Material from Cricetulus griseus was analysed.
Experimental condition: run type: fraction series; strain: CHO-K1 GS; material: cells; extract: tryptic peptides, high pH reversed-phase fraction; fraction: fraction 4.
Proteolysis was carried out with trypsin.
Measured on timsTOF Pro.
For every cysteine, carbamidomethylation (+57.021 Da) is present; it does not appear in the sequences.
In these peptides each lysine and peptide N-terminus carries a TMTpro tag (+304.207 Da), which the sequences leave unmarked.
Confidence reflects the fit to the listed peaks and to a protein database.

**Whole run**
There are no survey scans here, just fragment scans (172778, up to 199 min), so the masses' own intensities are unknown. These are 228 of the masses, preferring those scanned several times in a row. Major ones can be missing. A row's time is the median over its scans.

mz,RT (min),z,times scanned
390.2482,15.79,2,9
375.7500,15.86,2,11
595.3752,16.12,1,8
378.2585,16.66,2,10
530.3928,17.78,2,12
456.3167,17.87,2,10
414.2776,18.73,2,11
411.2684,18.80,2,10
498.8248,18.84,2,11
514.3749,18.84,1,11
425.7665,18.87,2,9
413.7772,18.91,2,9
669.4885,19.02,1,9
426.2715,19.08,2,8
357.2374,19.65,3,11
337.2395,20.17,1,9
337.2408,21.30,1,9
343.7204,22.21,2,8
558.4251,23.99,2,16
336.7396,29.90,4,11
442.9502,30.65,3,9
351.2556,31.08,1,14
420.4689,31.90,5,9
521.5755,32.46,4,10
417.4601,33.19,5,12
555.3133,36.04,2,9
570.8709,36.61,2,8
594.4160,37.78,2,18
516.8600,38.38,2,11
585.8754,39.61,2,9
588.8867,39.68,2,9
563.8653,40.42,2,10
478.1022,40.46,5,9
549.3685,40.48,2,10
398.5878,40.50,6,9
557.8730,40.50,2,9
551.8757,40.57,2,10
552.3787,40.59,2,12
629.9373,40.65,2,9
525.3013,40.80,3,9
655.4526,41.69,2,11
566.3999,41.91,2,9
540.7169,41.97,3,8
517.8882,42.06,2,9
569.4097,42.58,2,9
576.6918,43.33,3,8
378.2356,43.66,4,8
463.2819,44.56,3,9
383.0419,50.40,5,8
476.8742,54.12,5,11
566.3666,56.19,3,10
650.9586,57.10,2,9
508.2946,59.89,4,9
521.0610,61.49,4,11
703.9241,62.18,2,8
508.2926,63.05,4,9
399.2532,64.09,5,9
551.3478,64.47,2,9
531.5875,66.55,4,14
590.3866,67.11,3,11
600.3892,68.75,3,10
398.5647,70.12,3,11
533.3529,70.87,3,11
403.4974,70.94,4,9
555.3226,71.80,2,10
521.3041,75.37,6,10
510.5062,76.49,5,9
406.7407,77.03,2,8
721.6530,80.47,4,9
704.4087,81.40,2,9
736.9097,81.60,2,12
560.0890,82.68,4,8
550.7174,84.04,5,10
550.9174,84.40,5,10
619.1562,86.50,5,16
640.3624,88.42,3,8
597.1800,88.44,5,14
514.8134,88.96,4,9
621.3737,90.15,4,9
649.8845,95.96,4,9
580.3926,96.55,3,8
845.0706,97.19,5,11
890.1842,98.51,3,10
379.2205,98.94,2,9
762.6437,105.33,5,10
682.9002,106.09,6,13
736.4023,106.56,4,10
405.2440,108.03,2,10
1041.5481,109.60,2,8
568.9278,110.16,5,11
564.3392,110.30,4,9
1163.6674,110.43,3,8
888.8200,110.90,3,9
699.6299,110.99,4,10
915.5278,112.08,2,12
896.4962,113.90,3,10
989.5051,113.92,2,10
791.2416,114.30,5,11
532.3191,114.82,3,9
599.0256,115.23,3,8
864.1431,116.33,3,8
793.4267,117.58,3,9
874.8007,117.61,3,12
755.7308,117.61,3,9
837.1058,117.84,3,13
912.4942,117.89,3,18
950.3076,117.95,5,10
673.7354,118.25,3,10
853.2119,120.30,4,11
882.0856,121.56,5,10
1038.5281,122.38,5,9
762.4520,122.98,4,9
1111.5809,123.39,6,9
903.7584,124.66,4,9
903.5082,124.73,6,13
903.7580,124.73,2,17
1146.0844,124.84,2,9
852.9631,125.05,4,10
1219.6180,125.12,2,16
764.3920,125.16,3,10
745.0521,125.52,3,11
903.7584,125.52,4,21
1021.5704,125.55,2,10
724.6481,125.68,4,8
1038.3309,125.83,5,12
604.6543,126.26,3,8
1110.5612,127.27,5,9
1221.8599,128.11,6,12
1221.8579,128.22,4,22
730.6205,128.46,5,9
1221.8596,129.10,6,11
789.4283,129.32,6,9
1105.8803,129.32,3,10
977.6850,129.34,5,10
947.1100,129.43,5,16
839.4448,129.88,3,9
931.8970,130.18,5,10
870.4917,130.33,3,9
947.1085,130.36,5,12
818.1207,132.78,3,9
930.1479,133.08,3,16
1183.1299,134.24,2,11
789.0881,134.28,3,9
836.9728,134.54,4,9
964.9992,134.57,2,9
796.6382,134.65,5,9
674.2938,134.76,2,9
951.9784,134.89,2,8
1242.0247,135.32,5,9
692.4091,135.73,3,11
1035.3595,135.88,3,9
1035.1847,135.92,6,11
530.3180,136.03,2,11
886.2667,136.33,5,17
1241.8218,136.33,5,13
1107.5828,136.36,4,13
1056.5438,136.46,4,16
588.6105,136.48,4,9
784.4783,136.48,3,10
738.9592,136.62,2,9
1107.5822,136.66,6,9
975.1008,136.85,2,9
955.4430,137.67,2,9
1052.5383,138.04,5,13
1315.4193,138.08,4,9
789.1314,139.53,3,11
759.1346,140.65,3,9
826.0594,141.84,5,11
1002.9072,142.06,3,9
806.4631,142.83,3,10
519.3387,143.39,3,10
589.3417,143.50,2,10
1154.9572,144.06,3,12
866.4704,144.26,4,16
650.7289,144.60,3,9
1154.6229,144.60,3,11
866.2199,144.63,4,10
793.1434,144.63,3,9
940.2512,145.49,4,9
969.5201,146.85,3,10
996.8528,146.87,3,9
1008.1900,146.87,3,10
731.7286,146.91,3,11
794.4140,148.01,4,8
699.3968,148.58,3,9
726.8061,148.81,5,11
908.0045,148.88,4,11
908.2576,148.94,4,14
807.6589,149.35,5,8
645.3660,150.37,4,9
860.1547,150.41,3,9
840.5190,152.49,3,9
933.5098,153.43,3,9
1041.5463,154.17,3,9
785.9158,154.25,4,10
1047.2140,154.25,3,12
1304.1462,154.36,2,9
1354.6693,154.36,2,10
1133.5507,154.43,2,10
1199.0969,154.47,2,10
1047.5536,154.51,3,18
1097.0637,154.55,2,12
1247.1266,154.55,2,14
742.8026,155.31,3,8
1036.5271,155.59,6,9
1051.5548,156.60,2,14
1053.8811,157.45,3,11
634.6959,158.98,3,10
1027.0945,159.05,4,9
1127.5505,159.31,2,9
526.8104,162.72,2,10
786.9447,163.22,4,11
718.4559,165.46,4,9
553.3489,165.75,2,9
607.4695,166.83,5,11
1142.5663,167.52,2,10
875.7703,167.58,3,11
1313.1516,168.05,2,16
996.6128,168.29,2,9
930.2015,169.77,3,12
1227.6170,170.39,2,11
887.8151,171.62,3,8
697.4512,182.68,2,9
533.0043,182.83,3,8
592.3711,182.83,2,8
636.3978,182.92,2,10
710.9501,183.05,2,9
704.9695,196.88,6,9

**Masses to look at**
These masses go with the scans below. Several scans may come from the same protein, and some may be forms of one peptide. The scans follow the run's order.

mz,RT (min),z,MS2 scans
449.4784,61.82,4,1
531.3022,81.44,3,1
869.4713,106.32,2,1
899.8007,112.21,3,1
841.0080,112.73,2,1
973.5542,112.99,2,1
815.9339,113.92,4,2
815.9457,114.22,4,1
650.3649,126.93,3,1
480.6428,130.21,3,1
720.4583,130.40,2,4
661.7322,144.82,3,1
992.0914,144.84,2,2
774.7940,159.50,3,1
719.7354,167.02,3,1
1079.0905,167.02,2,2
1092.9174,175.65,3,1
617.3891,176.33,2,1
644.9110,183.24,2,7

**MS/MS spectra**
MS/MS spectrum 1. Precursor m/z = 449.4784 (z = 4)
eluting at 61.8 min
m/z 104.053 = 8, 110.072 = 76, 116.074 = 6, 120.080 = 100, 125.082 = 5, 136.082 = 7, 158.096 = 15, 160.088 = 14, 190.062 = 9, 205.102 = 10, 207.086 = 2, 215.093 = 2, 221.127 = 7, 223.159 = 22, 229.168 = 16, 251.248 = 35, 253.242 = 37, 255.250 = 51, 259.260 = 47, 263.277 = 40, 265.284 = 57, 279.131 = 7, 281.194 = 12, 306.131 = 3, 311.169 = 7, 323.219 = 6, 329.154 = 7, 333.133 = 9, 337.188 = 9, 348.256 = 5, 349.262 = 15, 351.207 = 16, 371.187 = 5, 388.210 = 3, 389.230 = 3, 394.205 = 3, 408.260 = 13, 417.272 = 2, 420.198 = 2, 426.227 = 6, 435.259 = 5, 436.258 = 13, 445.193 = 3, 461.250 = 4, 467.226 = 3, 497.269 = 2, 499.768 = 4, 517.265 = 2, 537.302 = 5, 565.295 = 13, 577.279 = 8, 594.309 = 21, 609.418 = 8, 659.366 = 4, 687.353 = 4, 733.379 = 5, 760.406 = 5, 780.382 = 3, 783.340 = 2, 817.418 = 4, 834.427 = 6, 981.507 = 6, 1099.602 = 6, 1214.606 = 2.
Rank 1: MEMTFTRPANHR (45%)
From: 26S proteasome non-ATPase regulatory subunit 13 (Psmd13, A0A098KXC9), if the peptide is right
Assignments: {"Imm-F": 120.080, "Imm-H": 110.072, "y(5)": 594.309, "a(1)": 408.260, "b(2)": 565.295, "b(1)": 436.258, "y(3)-NH3++": 205.102, "y(5)-NH3": 577.279, "Imm-M": 104.053, "y(7)-NH3": 834.427, "y(3)": 426.227, "y(8)-NH3": 981.507, "a(2)": 537.302, "y(6)-NH3": 733.379, "y(8)++": 499.768, "int(PANH)": 420.198}

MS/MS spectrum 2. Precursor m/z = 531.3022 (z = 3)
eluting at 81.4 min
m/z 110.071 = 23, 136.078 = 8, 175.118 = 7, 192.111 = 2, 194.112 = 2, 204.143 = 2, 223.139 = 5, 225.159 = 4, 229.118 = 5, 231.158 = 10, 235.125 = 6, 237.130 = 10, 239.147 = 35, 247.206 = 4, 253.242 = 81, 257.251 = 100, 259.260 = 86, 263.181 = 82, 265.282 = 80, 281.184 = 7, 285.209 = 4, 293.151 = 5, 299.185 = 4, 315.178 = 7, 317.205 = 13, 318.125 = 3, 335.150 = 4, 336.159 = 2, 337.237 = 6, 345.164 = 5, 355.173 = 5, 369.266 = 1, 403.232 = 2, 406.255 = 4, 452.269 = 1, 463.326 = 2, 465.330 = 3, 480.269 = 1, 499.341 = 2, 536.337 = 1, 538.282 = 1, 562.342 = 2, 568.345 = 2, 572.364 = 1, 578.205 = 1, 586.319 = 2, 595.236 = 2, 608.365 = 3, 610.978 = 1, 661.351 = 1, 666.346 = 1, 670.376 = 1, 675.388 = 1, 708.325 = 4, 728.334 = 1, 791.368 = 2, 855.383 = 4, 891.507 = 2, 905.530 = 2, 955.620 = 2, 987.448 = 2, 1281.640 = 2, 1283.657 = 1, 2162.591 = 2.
Rank 1: KFLMECR (90%)
From: Eukaryotic translation initiation factor 4E-binding protein 1 (Eif4ebp1, G3H1G2)
Assignments: {"y(1)": 175.118, "y(5)": 708.325, "y(2)": 335.150, "y(6)": 855.383, "y(2)-NH3": 318.125, "y(4)": 595.236, "b(3)++": 499.341, "b(1)++": 369.266, "y(4)-NH3": 578.205}

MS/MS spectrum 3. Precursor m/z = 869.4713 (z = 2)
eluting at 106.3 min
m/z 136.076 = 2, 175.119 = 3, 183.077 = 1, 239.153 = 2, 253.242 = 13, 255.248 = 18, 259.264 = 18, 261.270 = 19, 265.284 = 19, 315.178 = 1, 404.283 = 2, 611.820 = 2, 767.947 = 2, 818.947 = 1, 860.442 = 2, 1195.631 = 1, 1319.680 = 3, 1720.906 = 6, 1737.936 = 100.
Rank 1: VAQNLCQIGQFR (60%)
From: Putative interferon-induced protein like protein (H671_7g18688, A0A061I0D8), if the peptide is right
Assignments: {"p": 1737.936, "y(1)": 175.119, "b(1)": 404.283}

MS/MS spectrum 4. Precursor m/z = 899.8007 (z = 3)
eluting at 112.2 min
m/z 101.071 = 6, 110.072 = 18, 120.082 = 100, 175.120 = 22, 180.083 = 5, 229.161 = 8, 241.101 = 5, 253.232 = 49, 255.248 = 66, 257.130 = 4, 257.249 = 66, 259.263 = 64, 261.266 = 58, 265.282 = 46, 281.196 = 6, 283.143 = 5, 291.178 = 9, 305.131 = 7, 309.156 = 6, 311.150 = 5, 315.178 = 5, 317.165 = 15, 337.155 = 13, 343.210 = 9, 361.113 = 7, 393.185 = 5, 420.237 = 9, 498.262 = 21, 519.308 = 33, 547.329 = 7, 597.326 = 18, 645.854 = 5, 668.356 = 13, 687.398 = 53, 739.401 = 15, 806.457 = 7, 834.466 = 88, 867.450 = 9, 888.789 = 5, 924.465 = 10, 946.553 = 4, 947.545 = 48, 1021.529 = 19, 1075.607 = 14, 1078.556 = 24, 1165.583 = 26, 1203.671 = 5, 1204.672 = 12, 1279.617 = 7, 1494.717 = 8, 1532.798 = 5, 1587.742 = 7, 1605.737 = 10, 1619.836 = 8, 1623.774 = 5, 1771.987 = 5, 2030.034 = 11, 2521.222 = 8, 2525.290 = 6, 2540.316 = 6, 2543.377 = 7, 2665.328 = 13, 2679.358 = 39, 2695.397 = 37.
Rank 1: DVPAFLQQSQNSGPGQAAVWHR (99%)
From: 26S proteasome non-ATPase regulatory subunit 13 (Psmd13, A0A098KXC9)
Assignments: {"Imm-F": 120.082, "b(5)": 834.466, "b(4)": 687.398, "b(6)": 947.545, "b(2)": 519.308, "y(11)": 1165.583, "y(10)": 1078.556, "y(1)": 175.120, "y(3)": 498.262, "y(9)": 1021.529, "Imm-H": 110.072, "y(4)": 597.326, "y(6)": 739.401, "b(7)": 1075.607, "y(5)": 668.356, "b(17)": 2030.034, "y(15)-NH3": 1605.737, "y(8)": 924.465, "b(1)": 420.237, "y(7)": 867.450, "y(14)": 1494.717, "b(12)": 1619.836, "y(12)": 1279.617, "Imm-Q": 101.071, "b(8)": 1203.671, "b(11)": 1532.798}

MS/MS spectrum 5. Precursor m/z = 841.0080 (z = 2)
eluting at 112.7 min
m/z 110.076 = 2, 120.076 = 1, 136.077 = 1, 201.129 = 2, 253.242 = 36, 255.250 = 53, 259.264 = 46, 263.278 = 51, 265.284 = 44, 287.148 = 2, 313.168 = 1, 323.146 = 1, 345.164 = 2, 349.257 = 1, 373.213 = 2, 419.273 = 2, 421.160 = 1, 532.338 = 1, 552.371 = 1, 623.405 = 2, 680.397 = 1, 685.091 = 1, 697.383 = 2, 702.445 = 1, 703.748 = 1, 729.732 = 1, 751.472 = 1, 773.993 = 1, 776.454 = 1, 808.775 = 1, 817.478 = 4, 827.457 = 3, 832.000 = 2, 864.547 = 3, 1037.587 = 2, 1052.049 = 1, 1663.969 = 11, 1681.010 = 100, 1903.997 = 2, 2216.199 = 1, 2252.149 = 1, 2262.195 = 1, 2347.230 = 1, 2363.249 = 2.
Rank 1: LNIGDLQATK (90%)
From: 26S proteasome non-ATPase regulatory subunit 13 (Psmd13, A0A098KXC9)
Assignments: {"p": 1681.010, "b(5)": 817.478, "y(5)": 864.547, "y(3)": 623.405, "p-H2O++": 832.000, "b(2)": 532.338, "y(4)": 751.472, "b(4)": 702.445, "y(2)": 552.371}

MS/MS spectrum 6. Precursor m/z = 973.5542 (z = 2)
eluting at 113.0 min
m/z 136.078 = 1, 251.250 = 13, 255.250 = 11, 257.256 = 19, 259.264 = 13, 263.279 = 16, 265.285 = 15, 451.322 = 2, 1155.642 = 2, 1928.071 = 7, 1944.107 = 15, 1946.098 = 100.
Rank 1: SWLQQSYQAVK (60%)
From: BSD domain containing 1 (Bsdc1, G3H940), if the peptide is right
Assignments: {"p": 1946.098, "y(1)": 451.322, "Imm-Y": 136.078}

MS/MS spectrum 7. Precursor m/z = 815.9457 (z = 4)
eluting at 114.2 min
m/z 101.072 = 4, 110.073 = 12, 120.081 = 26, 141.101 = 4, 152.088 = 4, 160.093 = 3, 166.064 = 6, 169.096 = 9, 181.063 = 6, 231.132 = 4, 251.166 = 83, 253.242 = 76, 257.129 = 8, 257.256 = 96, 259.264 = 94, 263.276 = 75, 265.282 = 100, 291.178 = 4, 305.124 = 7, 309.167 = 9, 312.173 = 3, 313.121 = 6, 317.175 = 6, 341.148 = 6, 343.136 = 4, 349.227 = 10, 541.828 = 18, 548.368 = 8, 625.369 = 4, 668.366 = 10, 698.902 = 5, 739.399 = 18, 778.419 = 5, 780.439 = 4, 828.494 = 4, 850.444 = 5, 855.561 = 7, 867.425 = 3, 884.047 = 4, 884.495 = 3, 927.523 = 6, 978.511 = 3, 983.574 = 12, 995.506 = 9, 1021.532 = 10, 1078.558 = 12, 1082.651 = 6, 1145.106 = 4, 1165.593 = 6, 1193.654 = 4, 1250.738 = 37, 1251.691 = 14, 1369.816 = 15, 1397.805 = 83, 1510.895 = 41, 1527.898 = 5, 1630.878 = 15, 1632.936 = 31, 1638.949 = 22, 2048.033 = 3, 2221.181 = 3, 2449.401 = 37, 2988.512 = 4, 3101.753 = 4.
Relative to scan 4, this peptide measures about 563.37 Da heavier. Recurring here: that scan's y(5), y(6), y(9), y(10) and y(11). Shifted by that mass: that scan's b(6) to 1510.895 (b(8) here), b(7) to 1638.949 (b(9) here).
Rank 1: MKDVPAFLQQSQNSGPGQAAVWHR (90%)
From: 26S proteasome non-ATPase regulatory subunit 13 (Psmd13, A0A098KXC9)
Assignments: {"b(7)": 1397.805, "b(8)": 1510.895, "b(6)": 1250.738, "Imm-F": 120.081, "b(9)": 1638.949, "y(6)": 739.399, "b(4)++": 541.828, "a(7)": 1369.816, "b(3)": 983.574, "y(10)": 1078.558, "Imm-H": 110.073, "y(9)": 1021.532, "y(5)": 668.366, "b(11)++": 927.523, "b(4)": 1082.651, "y(11)": 1165.593, "Imm-Q": 101.072, "y(2)": 312.173}

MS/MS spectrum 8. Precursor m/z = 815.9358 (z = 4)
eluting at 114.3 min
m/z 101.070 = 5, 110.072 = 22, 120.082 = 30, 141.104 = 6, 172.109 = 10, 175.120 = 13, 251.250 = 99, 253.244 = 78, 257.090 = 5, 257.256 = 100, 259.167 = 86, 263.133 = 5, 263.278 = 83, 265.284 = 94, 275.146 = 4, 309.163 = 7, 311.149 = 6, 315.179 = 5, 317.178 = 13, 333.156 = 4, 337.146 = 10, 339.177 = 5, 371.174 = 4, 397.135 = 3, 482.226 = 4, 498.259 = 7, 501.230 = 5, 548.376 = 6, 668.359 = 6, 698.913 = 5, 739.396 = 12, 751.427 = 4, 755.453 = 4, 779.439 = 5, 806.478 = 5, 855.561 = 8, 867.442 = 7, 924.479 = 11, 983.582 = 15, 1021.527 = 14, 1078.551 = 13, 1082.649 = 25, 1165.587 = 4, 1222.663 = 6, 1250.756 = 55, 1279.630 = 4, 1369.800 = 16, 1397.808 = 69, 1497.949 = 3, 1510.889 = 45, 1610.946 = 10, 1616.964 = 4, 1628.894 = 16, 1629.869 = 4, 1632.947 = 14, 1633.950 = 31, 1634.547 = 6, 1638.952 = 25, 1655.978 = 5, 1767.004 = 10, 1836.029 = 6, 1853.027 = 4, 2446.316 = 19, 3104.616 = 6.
Same precursor as scan 7 and at about the same time. Shared peaks include scan 7's b(7), b(8), b(9), y(5), y(6), y(9), y(10) and y(11).
Rank 1: MKDVPAFLQQSQNSGPGQAAVWHR (99%)
From: 26S proteasome non-ATPase regulatory subunit 13 (Psmd13, A0A098KXC9)
Assignments: {"b(7)": 1397.808, "b(6)": 1250.756, "b(8)": 1510.889, "Imm-F": 120.082, "b(4)": 1082.649, "b(9)": 1638.952, "Imm-H": 110.072, "b(3)": 983.582, "y(9)": 1021.527, "y(10)": 1078.551, "y(1)": 175.120, "y(6)": 739.396, "y(8)": 924.479, "b(10)": 1767.004, "a(9)": 1610.946, "y(3)": 498.259, "y(7)": 867.442, "b(11)-H2O": 1836.029, "y(5)": 668.359, "Imm-Q": 101.070, "y(12)": 1279.630, "y(11)": 1165.587}

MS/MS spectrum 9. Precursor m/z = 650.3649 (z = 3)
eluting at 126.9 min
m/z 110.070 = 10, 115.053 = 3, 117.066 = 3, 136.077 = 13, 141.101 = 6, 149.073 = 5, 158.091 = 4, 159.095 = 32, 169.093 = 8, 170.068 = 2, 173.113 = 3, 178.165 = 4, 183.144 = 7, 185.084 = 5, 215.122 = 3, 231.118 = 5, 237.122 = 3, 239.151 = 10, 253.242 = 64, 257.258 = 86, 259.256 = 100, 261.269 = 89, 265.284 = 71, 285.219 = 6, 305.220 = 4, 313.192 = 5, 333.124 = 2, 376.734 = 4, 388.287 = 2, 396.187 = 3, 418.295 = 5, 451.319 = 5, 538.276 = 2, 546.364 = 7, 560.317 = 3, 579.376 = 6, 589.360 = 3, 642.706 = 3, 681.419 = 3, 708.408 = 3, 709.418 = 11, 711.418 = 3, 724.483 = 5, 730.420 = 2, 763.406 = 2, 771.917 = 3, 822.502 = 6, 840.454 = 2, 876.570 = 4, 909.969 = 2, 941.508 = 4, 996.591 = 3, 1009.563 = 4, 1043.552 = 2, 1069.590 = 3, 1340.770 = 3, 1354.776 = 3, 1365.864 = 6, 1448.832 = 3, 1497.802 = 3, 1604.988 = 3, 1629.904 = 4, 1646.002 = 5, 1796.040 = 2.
Rank 1: LQYLWTTCQK (90%)
From: Rho GTPase-activating protein 17 (Arhgap17, A0A9J7JL81)
Assignments: {"Imm-Y": 136.077, "b(3)": 709.418, "y(2)": 579.376, "b(4)": 822.502, "b(1)": 418.295, "y(1)": 451.319, "y(5)": 941.508, "a(3)": 681.419, "y(4)": 840.454}

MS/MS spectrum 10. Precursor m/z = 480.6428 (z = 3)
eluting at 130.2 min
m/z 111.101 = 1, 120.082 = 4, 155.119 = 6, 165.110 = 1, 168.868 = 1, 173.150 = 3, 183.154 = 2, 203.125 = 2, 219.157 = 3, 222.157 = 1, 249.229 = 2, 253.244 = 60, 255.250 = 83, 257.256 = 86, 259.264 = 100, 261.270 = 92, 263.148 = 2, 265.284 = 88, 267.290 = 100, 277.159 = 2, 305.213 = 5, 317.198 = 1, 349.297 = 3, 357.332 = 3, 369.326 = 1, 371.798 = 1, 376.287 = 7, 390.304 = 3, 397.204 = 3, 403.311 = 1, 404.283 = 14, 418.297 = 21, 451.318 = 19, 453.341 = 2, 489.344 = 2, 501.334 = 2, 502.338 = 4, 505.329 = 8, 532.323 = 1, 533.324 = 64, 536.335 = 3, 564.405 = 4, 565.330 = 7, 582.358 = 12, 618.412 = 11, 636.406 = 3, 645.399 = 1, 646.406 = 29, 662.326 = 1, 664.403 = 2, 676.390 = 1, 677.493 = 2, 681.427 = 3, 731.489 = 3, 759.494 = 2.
Rank 1: VELLVMK (98%)
From: 26S proteasome non-ATPase regulatory subunit 13 (Psmd13, A0A098KXC9)
Assignments: {"b(2)": 533.324, "b(3)": 646.406, "y(1)": 451.318, "b(1)": 404.283, "y(2)": 582.358, "a(3)": 618.412, "a(2)": 505.329, "y(2)-NH3": 565.330, "a(1)": 376.287, "cleaved tag": 305.213, "y(3)": 681.427, "y(3)-NH3": 664.403, "b(4)": 759.494}

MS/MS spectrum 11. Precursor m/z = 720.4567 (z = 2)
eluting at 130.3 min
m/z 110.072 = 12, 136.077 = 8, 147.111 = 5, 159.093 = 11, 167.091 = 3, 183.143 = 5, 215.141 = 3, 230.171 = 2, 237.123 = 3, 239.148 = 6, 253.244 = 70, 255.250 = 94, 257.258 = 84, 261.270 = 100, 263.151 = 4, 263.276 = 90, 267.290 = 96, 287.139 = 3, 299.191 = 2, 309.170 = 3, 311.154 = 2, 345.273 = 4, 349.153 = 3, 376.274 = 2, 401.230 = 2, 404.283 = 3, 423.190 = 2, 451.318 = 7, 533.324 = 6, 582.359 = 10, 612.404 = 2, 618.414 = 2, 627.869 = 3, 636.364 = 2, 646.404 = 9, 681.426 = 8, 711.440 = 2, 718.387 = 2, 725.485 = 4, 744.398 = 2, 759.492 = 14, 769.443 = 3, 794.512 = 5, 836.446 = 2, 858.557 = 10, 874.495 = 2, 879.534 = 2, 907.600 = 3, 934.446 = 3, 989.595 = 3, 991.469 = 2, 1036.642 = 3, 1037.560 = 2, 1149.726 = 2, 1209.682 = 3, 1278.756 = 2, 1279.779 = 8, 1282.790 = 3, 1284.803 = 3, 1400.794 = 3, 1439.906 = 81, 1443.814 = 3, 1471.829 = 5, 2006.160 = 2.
The same neutral mass as scan 10, at another charge and at about the same time. Recurring here: that scan's b(1), b(2), b(3), b(4), y(1), y(2) and y(3).
Rank 1: VELLVMK (90%)
From: 26S proteasome non-ATPase regulatory subunit 13 (Psmd13, A0A098KXC9)
Assignments: {"p": 1439.906, "b(4)": 759.492, "b(5)": 858.557, "y(2)": 582.359, "b(3)": 646.404, "y(3)": 681.426, "y(1)": 451.318, "b(2)": 533.324, "y(4)": 794.512, "y(5)": 907.600, "b(6)": 989.595, "y(6)": 1036.642, "b(1)": 404.283, "a(3)": 618.414}

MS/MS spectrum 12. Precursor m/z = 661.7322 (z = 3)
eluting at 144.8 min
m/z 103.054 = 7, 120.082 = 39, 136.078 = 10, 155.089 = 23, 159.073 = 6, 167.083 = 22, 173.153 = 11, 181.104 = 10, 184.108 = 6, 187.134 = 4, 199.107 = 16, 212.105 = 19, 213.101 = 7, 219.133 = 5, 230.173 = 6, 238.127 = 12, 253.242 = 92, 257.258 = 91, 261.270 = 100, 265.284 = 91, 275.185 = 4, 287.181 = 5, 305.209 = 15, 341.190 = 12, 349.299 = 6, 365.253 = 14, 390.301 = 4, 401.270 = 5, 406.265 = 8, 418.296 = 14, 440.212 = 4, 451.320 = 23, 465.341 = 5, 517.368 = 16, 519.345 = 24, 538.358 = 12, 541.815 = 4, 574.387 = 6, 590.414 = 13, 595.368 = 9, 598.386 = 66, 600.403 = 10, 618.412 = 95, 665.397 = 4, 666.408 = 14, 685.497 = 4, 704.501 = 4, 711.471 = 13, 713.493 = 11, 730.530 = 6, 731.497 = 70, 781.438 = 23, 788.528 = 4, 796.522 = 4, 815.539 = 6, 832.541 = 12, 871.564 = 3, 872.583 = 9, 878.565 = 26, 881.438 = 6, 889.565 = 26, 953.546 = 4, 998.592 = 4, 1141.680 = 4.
Rank 1: TLVLFPNIDAGSK (99%)
From: Bifunctional UDP-N-acetylglucosamine 2-epimerase/N-acetylmannosamine kinase (GNE, Q7TQ49)
Assignments: {"b(3)": 618.412, "b(4)": 731.497, "Imm-F": 120.082, "b(5)": 878.565, "b(2)": 519.345, "y(1)": 451.320, "y(5)": 781.438, "y(4)": 666.408, "a(3)": 590.414, "y(2)": 538.358, "b(4)-H2O": 713.493, "b(3)-H2O": 600.403, "y(3)": 595.368, "b(1)": 406.265, "int(PNID)": 440.212}

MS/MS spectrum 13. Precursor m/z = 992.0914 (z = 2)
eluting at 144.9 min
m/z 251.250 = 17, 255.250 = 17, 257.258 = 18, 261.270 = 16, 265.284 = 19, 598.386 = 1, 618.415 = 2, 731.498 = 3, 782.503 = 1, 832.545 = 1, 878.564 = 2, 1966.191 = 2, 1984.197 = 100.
Same neutral mass as scan 12, at another charge and at about the same time. Shared peaks include that scan's b(3), b(4) and b(5).
Rank 1: TLVLFPNIDAGSK (90%)
From: Bifunctional UDP-N-acetylglucosamine 2-epimerase/N-acetylmannosamine kinase (GNE, Q7TQ49)
Assignments: {"b(4)": 731.498, "b(5)": 878.564, "b(3)": 618.415}

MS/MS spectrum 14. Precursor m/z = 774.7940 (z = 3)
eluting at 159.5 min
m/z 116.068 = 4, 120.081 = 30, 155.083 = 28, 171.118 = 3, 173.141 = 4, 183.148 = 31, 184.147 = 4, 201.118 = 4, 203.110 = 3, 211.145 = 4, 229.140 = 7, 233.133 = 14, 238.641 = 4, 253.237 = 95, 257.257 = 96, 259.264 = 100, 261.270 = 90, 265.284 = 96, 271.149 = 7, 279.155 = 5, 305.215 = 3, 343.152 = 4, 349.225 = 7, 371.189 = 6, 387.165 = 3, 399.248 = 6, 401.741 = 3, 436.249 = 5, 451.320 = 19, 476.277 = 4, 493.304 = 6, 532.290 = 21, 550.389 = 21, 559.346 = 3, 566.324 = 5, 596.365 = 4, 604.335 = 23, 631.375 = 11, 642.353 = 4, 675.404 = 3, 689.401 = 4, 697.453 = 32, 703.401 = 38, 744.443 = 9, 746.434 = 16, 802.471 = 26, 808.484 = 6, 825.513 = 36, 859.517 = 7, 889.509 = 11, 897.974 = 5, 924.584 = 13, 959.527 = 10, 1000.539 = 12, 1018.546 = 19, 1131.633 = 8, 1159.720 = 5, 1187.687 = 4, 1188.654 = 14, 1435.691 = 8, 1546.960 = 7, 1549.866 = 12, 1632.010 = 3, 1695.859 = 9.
Rank 1: GNQVVSELGPIVQFVK (99%)
From: Metaxin-2 (A0A8C2M4R6)
Assignments: {"b(4)": 703.401, "y(4)": 825.513, "y(3)": 697.453, "Imm-F": 120.081, "b(5)": 802.471, "b(3)": 604.335, "y(2)": 550.389, "y(1)": 451.320, "b(7)": 1018.546, "b(9)": 1188.654, "y(5)": 924.584, "b(7)-H2O": 1000.539, "b(6)": 889.509, "b(8)": 1131.633, "y(4)-NH3": 808.484, "b(2)": 476.277, "y(8)++": 596.365, "y(7)-NH3++": 559.346, "cleaved tag": 305.215, "a(4)": 675.404}

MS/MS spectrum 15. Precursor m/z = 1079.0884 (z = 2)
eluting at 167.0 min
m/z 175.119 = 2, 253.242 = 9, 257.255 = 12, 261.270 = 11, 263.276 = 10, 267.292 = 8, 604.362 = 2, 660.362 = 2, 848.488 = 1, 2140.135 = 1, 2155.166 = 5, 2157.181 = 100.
Rank 1: EGIPFPVPEVPLAFQGR (60%)
From: a variant or close relative of Putative interferon-induced protein like protein (H671_7g18688, A0A061I0D8), if the peptide is right
Assignments: {"b(3)": 604.362, "y(1)": 175.119, "b(5)": 848.488}

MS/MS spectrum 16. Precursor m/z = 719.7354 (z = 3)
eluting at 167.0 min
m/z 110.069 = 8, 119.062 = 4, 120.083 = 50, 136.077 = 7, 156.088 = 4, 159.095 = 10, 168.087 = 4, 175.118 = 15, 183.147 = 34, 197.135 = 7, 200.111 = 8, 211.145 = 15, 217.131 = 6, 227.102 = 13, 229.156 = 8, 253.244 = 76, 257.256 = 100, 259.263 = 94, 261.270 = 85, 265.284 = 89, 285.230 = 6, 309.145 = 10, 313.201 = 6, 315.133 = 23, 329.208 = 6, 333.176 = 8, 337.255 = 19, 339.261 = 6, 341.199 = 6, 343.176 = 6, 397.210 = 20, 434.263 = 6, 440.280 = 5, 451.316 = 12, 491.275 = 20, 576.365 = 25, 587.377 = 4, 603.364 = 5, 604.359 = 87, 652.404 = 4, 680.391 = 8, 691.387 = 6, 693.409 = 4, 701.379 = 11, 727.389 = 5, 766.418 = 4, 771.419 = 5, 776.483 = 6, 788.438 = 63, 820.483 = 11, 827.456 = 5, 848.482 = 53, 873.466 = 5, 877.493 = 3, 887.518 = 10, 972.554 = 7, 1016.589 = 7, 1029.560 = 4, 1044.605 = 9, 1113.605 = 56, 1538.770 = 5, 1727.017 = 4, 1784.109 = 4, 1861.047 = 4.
Rank 1: EGIPFPVPEVPLAFQGR (99%)
From: a variant or close relative of Putative interferon-induced protein like protein (H671_7g18688, A0A061I0D8)
Assignments: {"b(3)": 604.359, "y(7)": 788.438, "y(10)": 1113.605, "b(5)": 848.482, "Imm-F": 120.083, "a(3)": 576.365, "b(2)": 491.275, "y(1)": 175.118, "a(5)": 820.483, "y(8)": 887.518, "b(7)": 1044.605, "b(1)": 434.263, "y(6)": 691.387, "y(3)-NH3": 343.176, "y(7)-NH3": 771.419}

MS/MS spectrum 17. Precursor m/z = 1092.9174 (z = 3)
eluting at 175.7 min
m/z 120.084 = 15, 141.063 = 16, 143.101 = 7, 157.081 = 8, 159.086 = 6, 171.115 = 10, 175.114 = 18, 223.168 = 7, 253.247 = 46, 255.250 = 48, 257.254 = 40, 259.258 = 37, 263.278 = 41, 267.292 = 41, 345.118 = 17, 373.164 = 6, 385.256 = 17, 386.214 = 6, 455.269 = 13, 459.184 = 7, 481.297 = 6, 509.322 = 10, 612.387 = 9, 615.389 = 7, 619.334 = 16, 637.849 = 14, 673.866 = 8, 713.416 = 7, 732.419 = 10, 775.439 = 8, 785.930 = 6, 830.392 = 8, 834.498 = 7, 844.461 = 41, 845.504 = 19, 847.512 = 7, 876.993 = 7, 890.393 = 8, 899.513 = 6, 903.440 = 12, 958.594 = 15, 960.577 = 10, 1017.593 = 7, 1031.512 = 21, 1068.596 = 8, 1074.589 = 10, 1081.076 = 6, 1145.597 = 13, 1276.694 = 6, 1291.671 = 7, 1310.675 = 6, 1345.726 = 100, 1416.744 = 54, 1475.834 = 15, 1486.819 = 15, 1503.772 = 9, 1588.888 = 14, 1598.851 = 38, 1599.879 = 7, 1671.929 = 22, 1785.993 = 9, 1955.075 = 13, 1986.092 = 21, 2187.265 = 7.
Rank 1: GEQILLSDNAASLAVQAFLQMCNLPIR (90%)
From: Metaxin-2 (A0A8C2M4R6)
Assignments: {"b(10)": 1345.726, "b(11)": 1416.744, "b(13)-H2O": 1598.851, "b(17)": 1986.092, "y(8)": 1031.512, "b(5)": 845.504, "y(3)": 385.256, "b(3)": 619.334, "b(6)": 958.594, "y(7)": 903.440, "b(4)": 732.419, "y(5)": 612.387, "b(12)": 1503.772, "y(10)": 1291.671, "b(13)-NH3": 1599.879}

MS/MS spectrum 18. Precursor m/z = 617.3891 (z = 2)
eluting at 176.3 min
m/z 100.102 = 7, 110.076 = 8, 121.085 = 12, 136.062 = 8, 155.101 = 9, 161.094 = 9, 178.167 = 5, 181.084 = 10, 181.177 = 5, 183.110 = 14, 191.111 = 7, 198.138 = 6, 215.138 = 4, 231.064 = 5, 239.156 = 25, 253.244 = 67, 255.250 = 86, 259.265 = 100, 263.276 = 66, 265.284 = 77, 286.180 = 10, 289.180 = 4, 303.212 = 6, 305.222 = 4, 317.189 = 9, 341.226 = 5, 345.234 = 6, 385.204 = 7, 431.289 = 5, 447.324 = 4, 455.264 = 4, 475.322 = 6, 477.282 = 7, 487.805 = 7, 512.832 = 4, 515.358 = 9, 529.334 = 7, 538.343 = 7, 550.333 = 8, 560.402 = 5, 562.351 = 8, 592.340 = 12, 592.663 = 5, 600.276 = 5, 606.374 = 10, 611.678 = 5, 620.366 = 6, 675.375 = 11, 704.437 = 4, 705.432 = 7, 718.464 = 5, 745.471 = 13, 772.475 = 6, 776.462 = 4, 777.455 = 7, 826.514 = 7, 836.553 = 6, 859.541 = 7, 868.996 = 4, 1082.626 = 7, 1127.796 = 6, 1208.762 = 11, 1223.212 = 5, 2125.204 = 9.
Rank 1: not identified

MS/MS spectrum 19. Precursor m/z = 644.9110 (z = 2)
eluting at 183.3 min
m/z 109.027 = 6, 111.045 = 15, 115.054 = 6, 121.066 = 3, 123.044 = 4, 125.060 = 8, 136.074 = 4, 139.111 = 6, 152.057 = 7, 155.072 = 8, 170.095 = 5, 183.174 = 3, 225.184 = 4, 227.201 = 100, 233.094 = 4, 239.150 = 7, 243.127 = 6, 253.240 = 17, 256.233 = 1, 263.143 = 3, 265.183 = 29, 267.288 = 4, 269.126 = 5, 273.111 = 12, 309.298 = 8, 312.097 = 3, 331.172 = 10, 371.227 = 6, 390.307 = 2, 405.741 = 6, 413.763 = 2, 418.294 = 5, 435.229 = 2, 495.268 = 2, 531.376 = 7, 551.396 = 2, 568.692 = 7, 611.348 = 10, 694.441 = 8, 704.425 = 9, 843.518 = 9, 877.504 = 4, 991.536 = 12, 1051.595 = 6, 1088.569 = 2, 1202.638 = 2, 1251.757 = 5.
Rank 1: unknown

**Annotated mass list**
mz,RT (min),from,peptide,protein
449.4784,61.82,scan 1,MEMTFTRPANHR (only a guess),"Psmd13, if the peptide is right"
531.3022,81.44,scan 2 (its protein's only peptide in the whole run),KFLMECR,Eif4ebp1 (rests on one peptide)
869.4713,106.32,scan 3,VAQNLCQIGQFR (uncertain),"Putative interferon-induced protein like protein (A0A061I0D8), if the peptide is right"
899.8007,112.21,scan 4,DVPAFLQQSQNSGPGQAAVWHR,Psmd13
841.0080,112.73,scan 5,LNIGDLQATK,Psmd13
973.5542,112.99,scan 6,SWLQQSYQAVK (uncertain),"Bsdc1, if the peptide is right"
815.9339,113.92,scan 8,MKDVPAFLQQSQNSGPGQAAVWHR,Psmd13
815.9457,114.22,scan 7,MKDVPAFLQQSQNSGPGQAAVWHR,Psmd13
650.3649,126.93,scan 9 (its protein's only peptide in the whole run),LQYLWTTCQK,Arhgap17 (rests on one peptide)
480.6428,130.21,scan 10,VELLVMK,Psmd13
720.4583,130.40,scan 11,VELLVMK,Psmd13
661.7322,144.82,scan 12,TLVLFPNIDAGSK,GNE
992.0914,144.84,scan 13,TLVLFPNIDAGSK,GNE
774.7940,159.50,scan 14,GNQVVSELGPIVQFVK,Metaxin-2 (A0A8C2M4R6)
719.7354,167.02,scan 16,EGIPFPVPEVPLAFQGR,a variant or close relative of Putative interferon-induced protein like protein (A0A061I0D8)
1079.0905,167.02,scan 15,EGIPFPVPEVPLAFQGR (uncertain),"a variant or close relative of Putative interferon-induced protein like protein (A0A061I0D8), if the peptide is right"
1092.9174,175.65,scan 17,GEQILLSDNAASLAVQAFLQMCNLPIR,Metaxin-2 (A0A8C2M4R6)
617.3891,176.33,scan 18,not assigned,-
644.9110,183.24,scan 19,not assigned,-

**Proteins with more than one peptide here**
- Scans 4, 5, 7, 8, 10 and 11: 4 peptides of 26S proteasome non-ATPase regulatory subunit 13 (Psmd13, A0A098KXC9). These scans cover residues 1-24, 123-132 and 307-313 of its 376 residues. Scan 1 may belong here too.
- Scans 14 and 17: 2 peptides of Metaxin-2 (A0A8C2M4R6). These scans cover residues 30-56 and 78-93 of its 263 residues.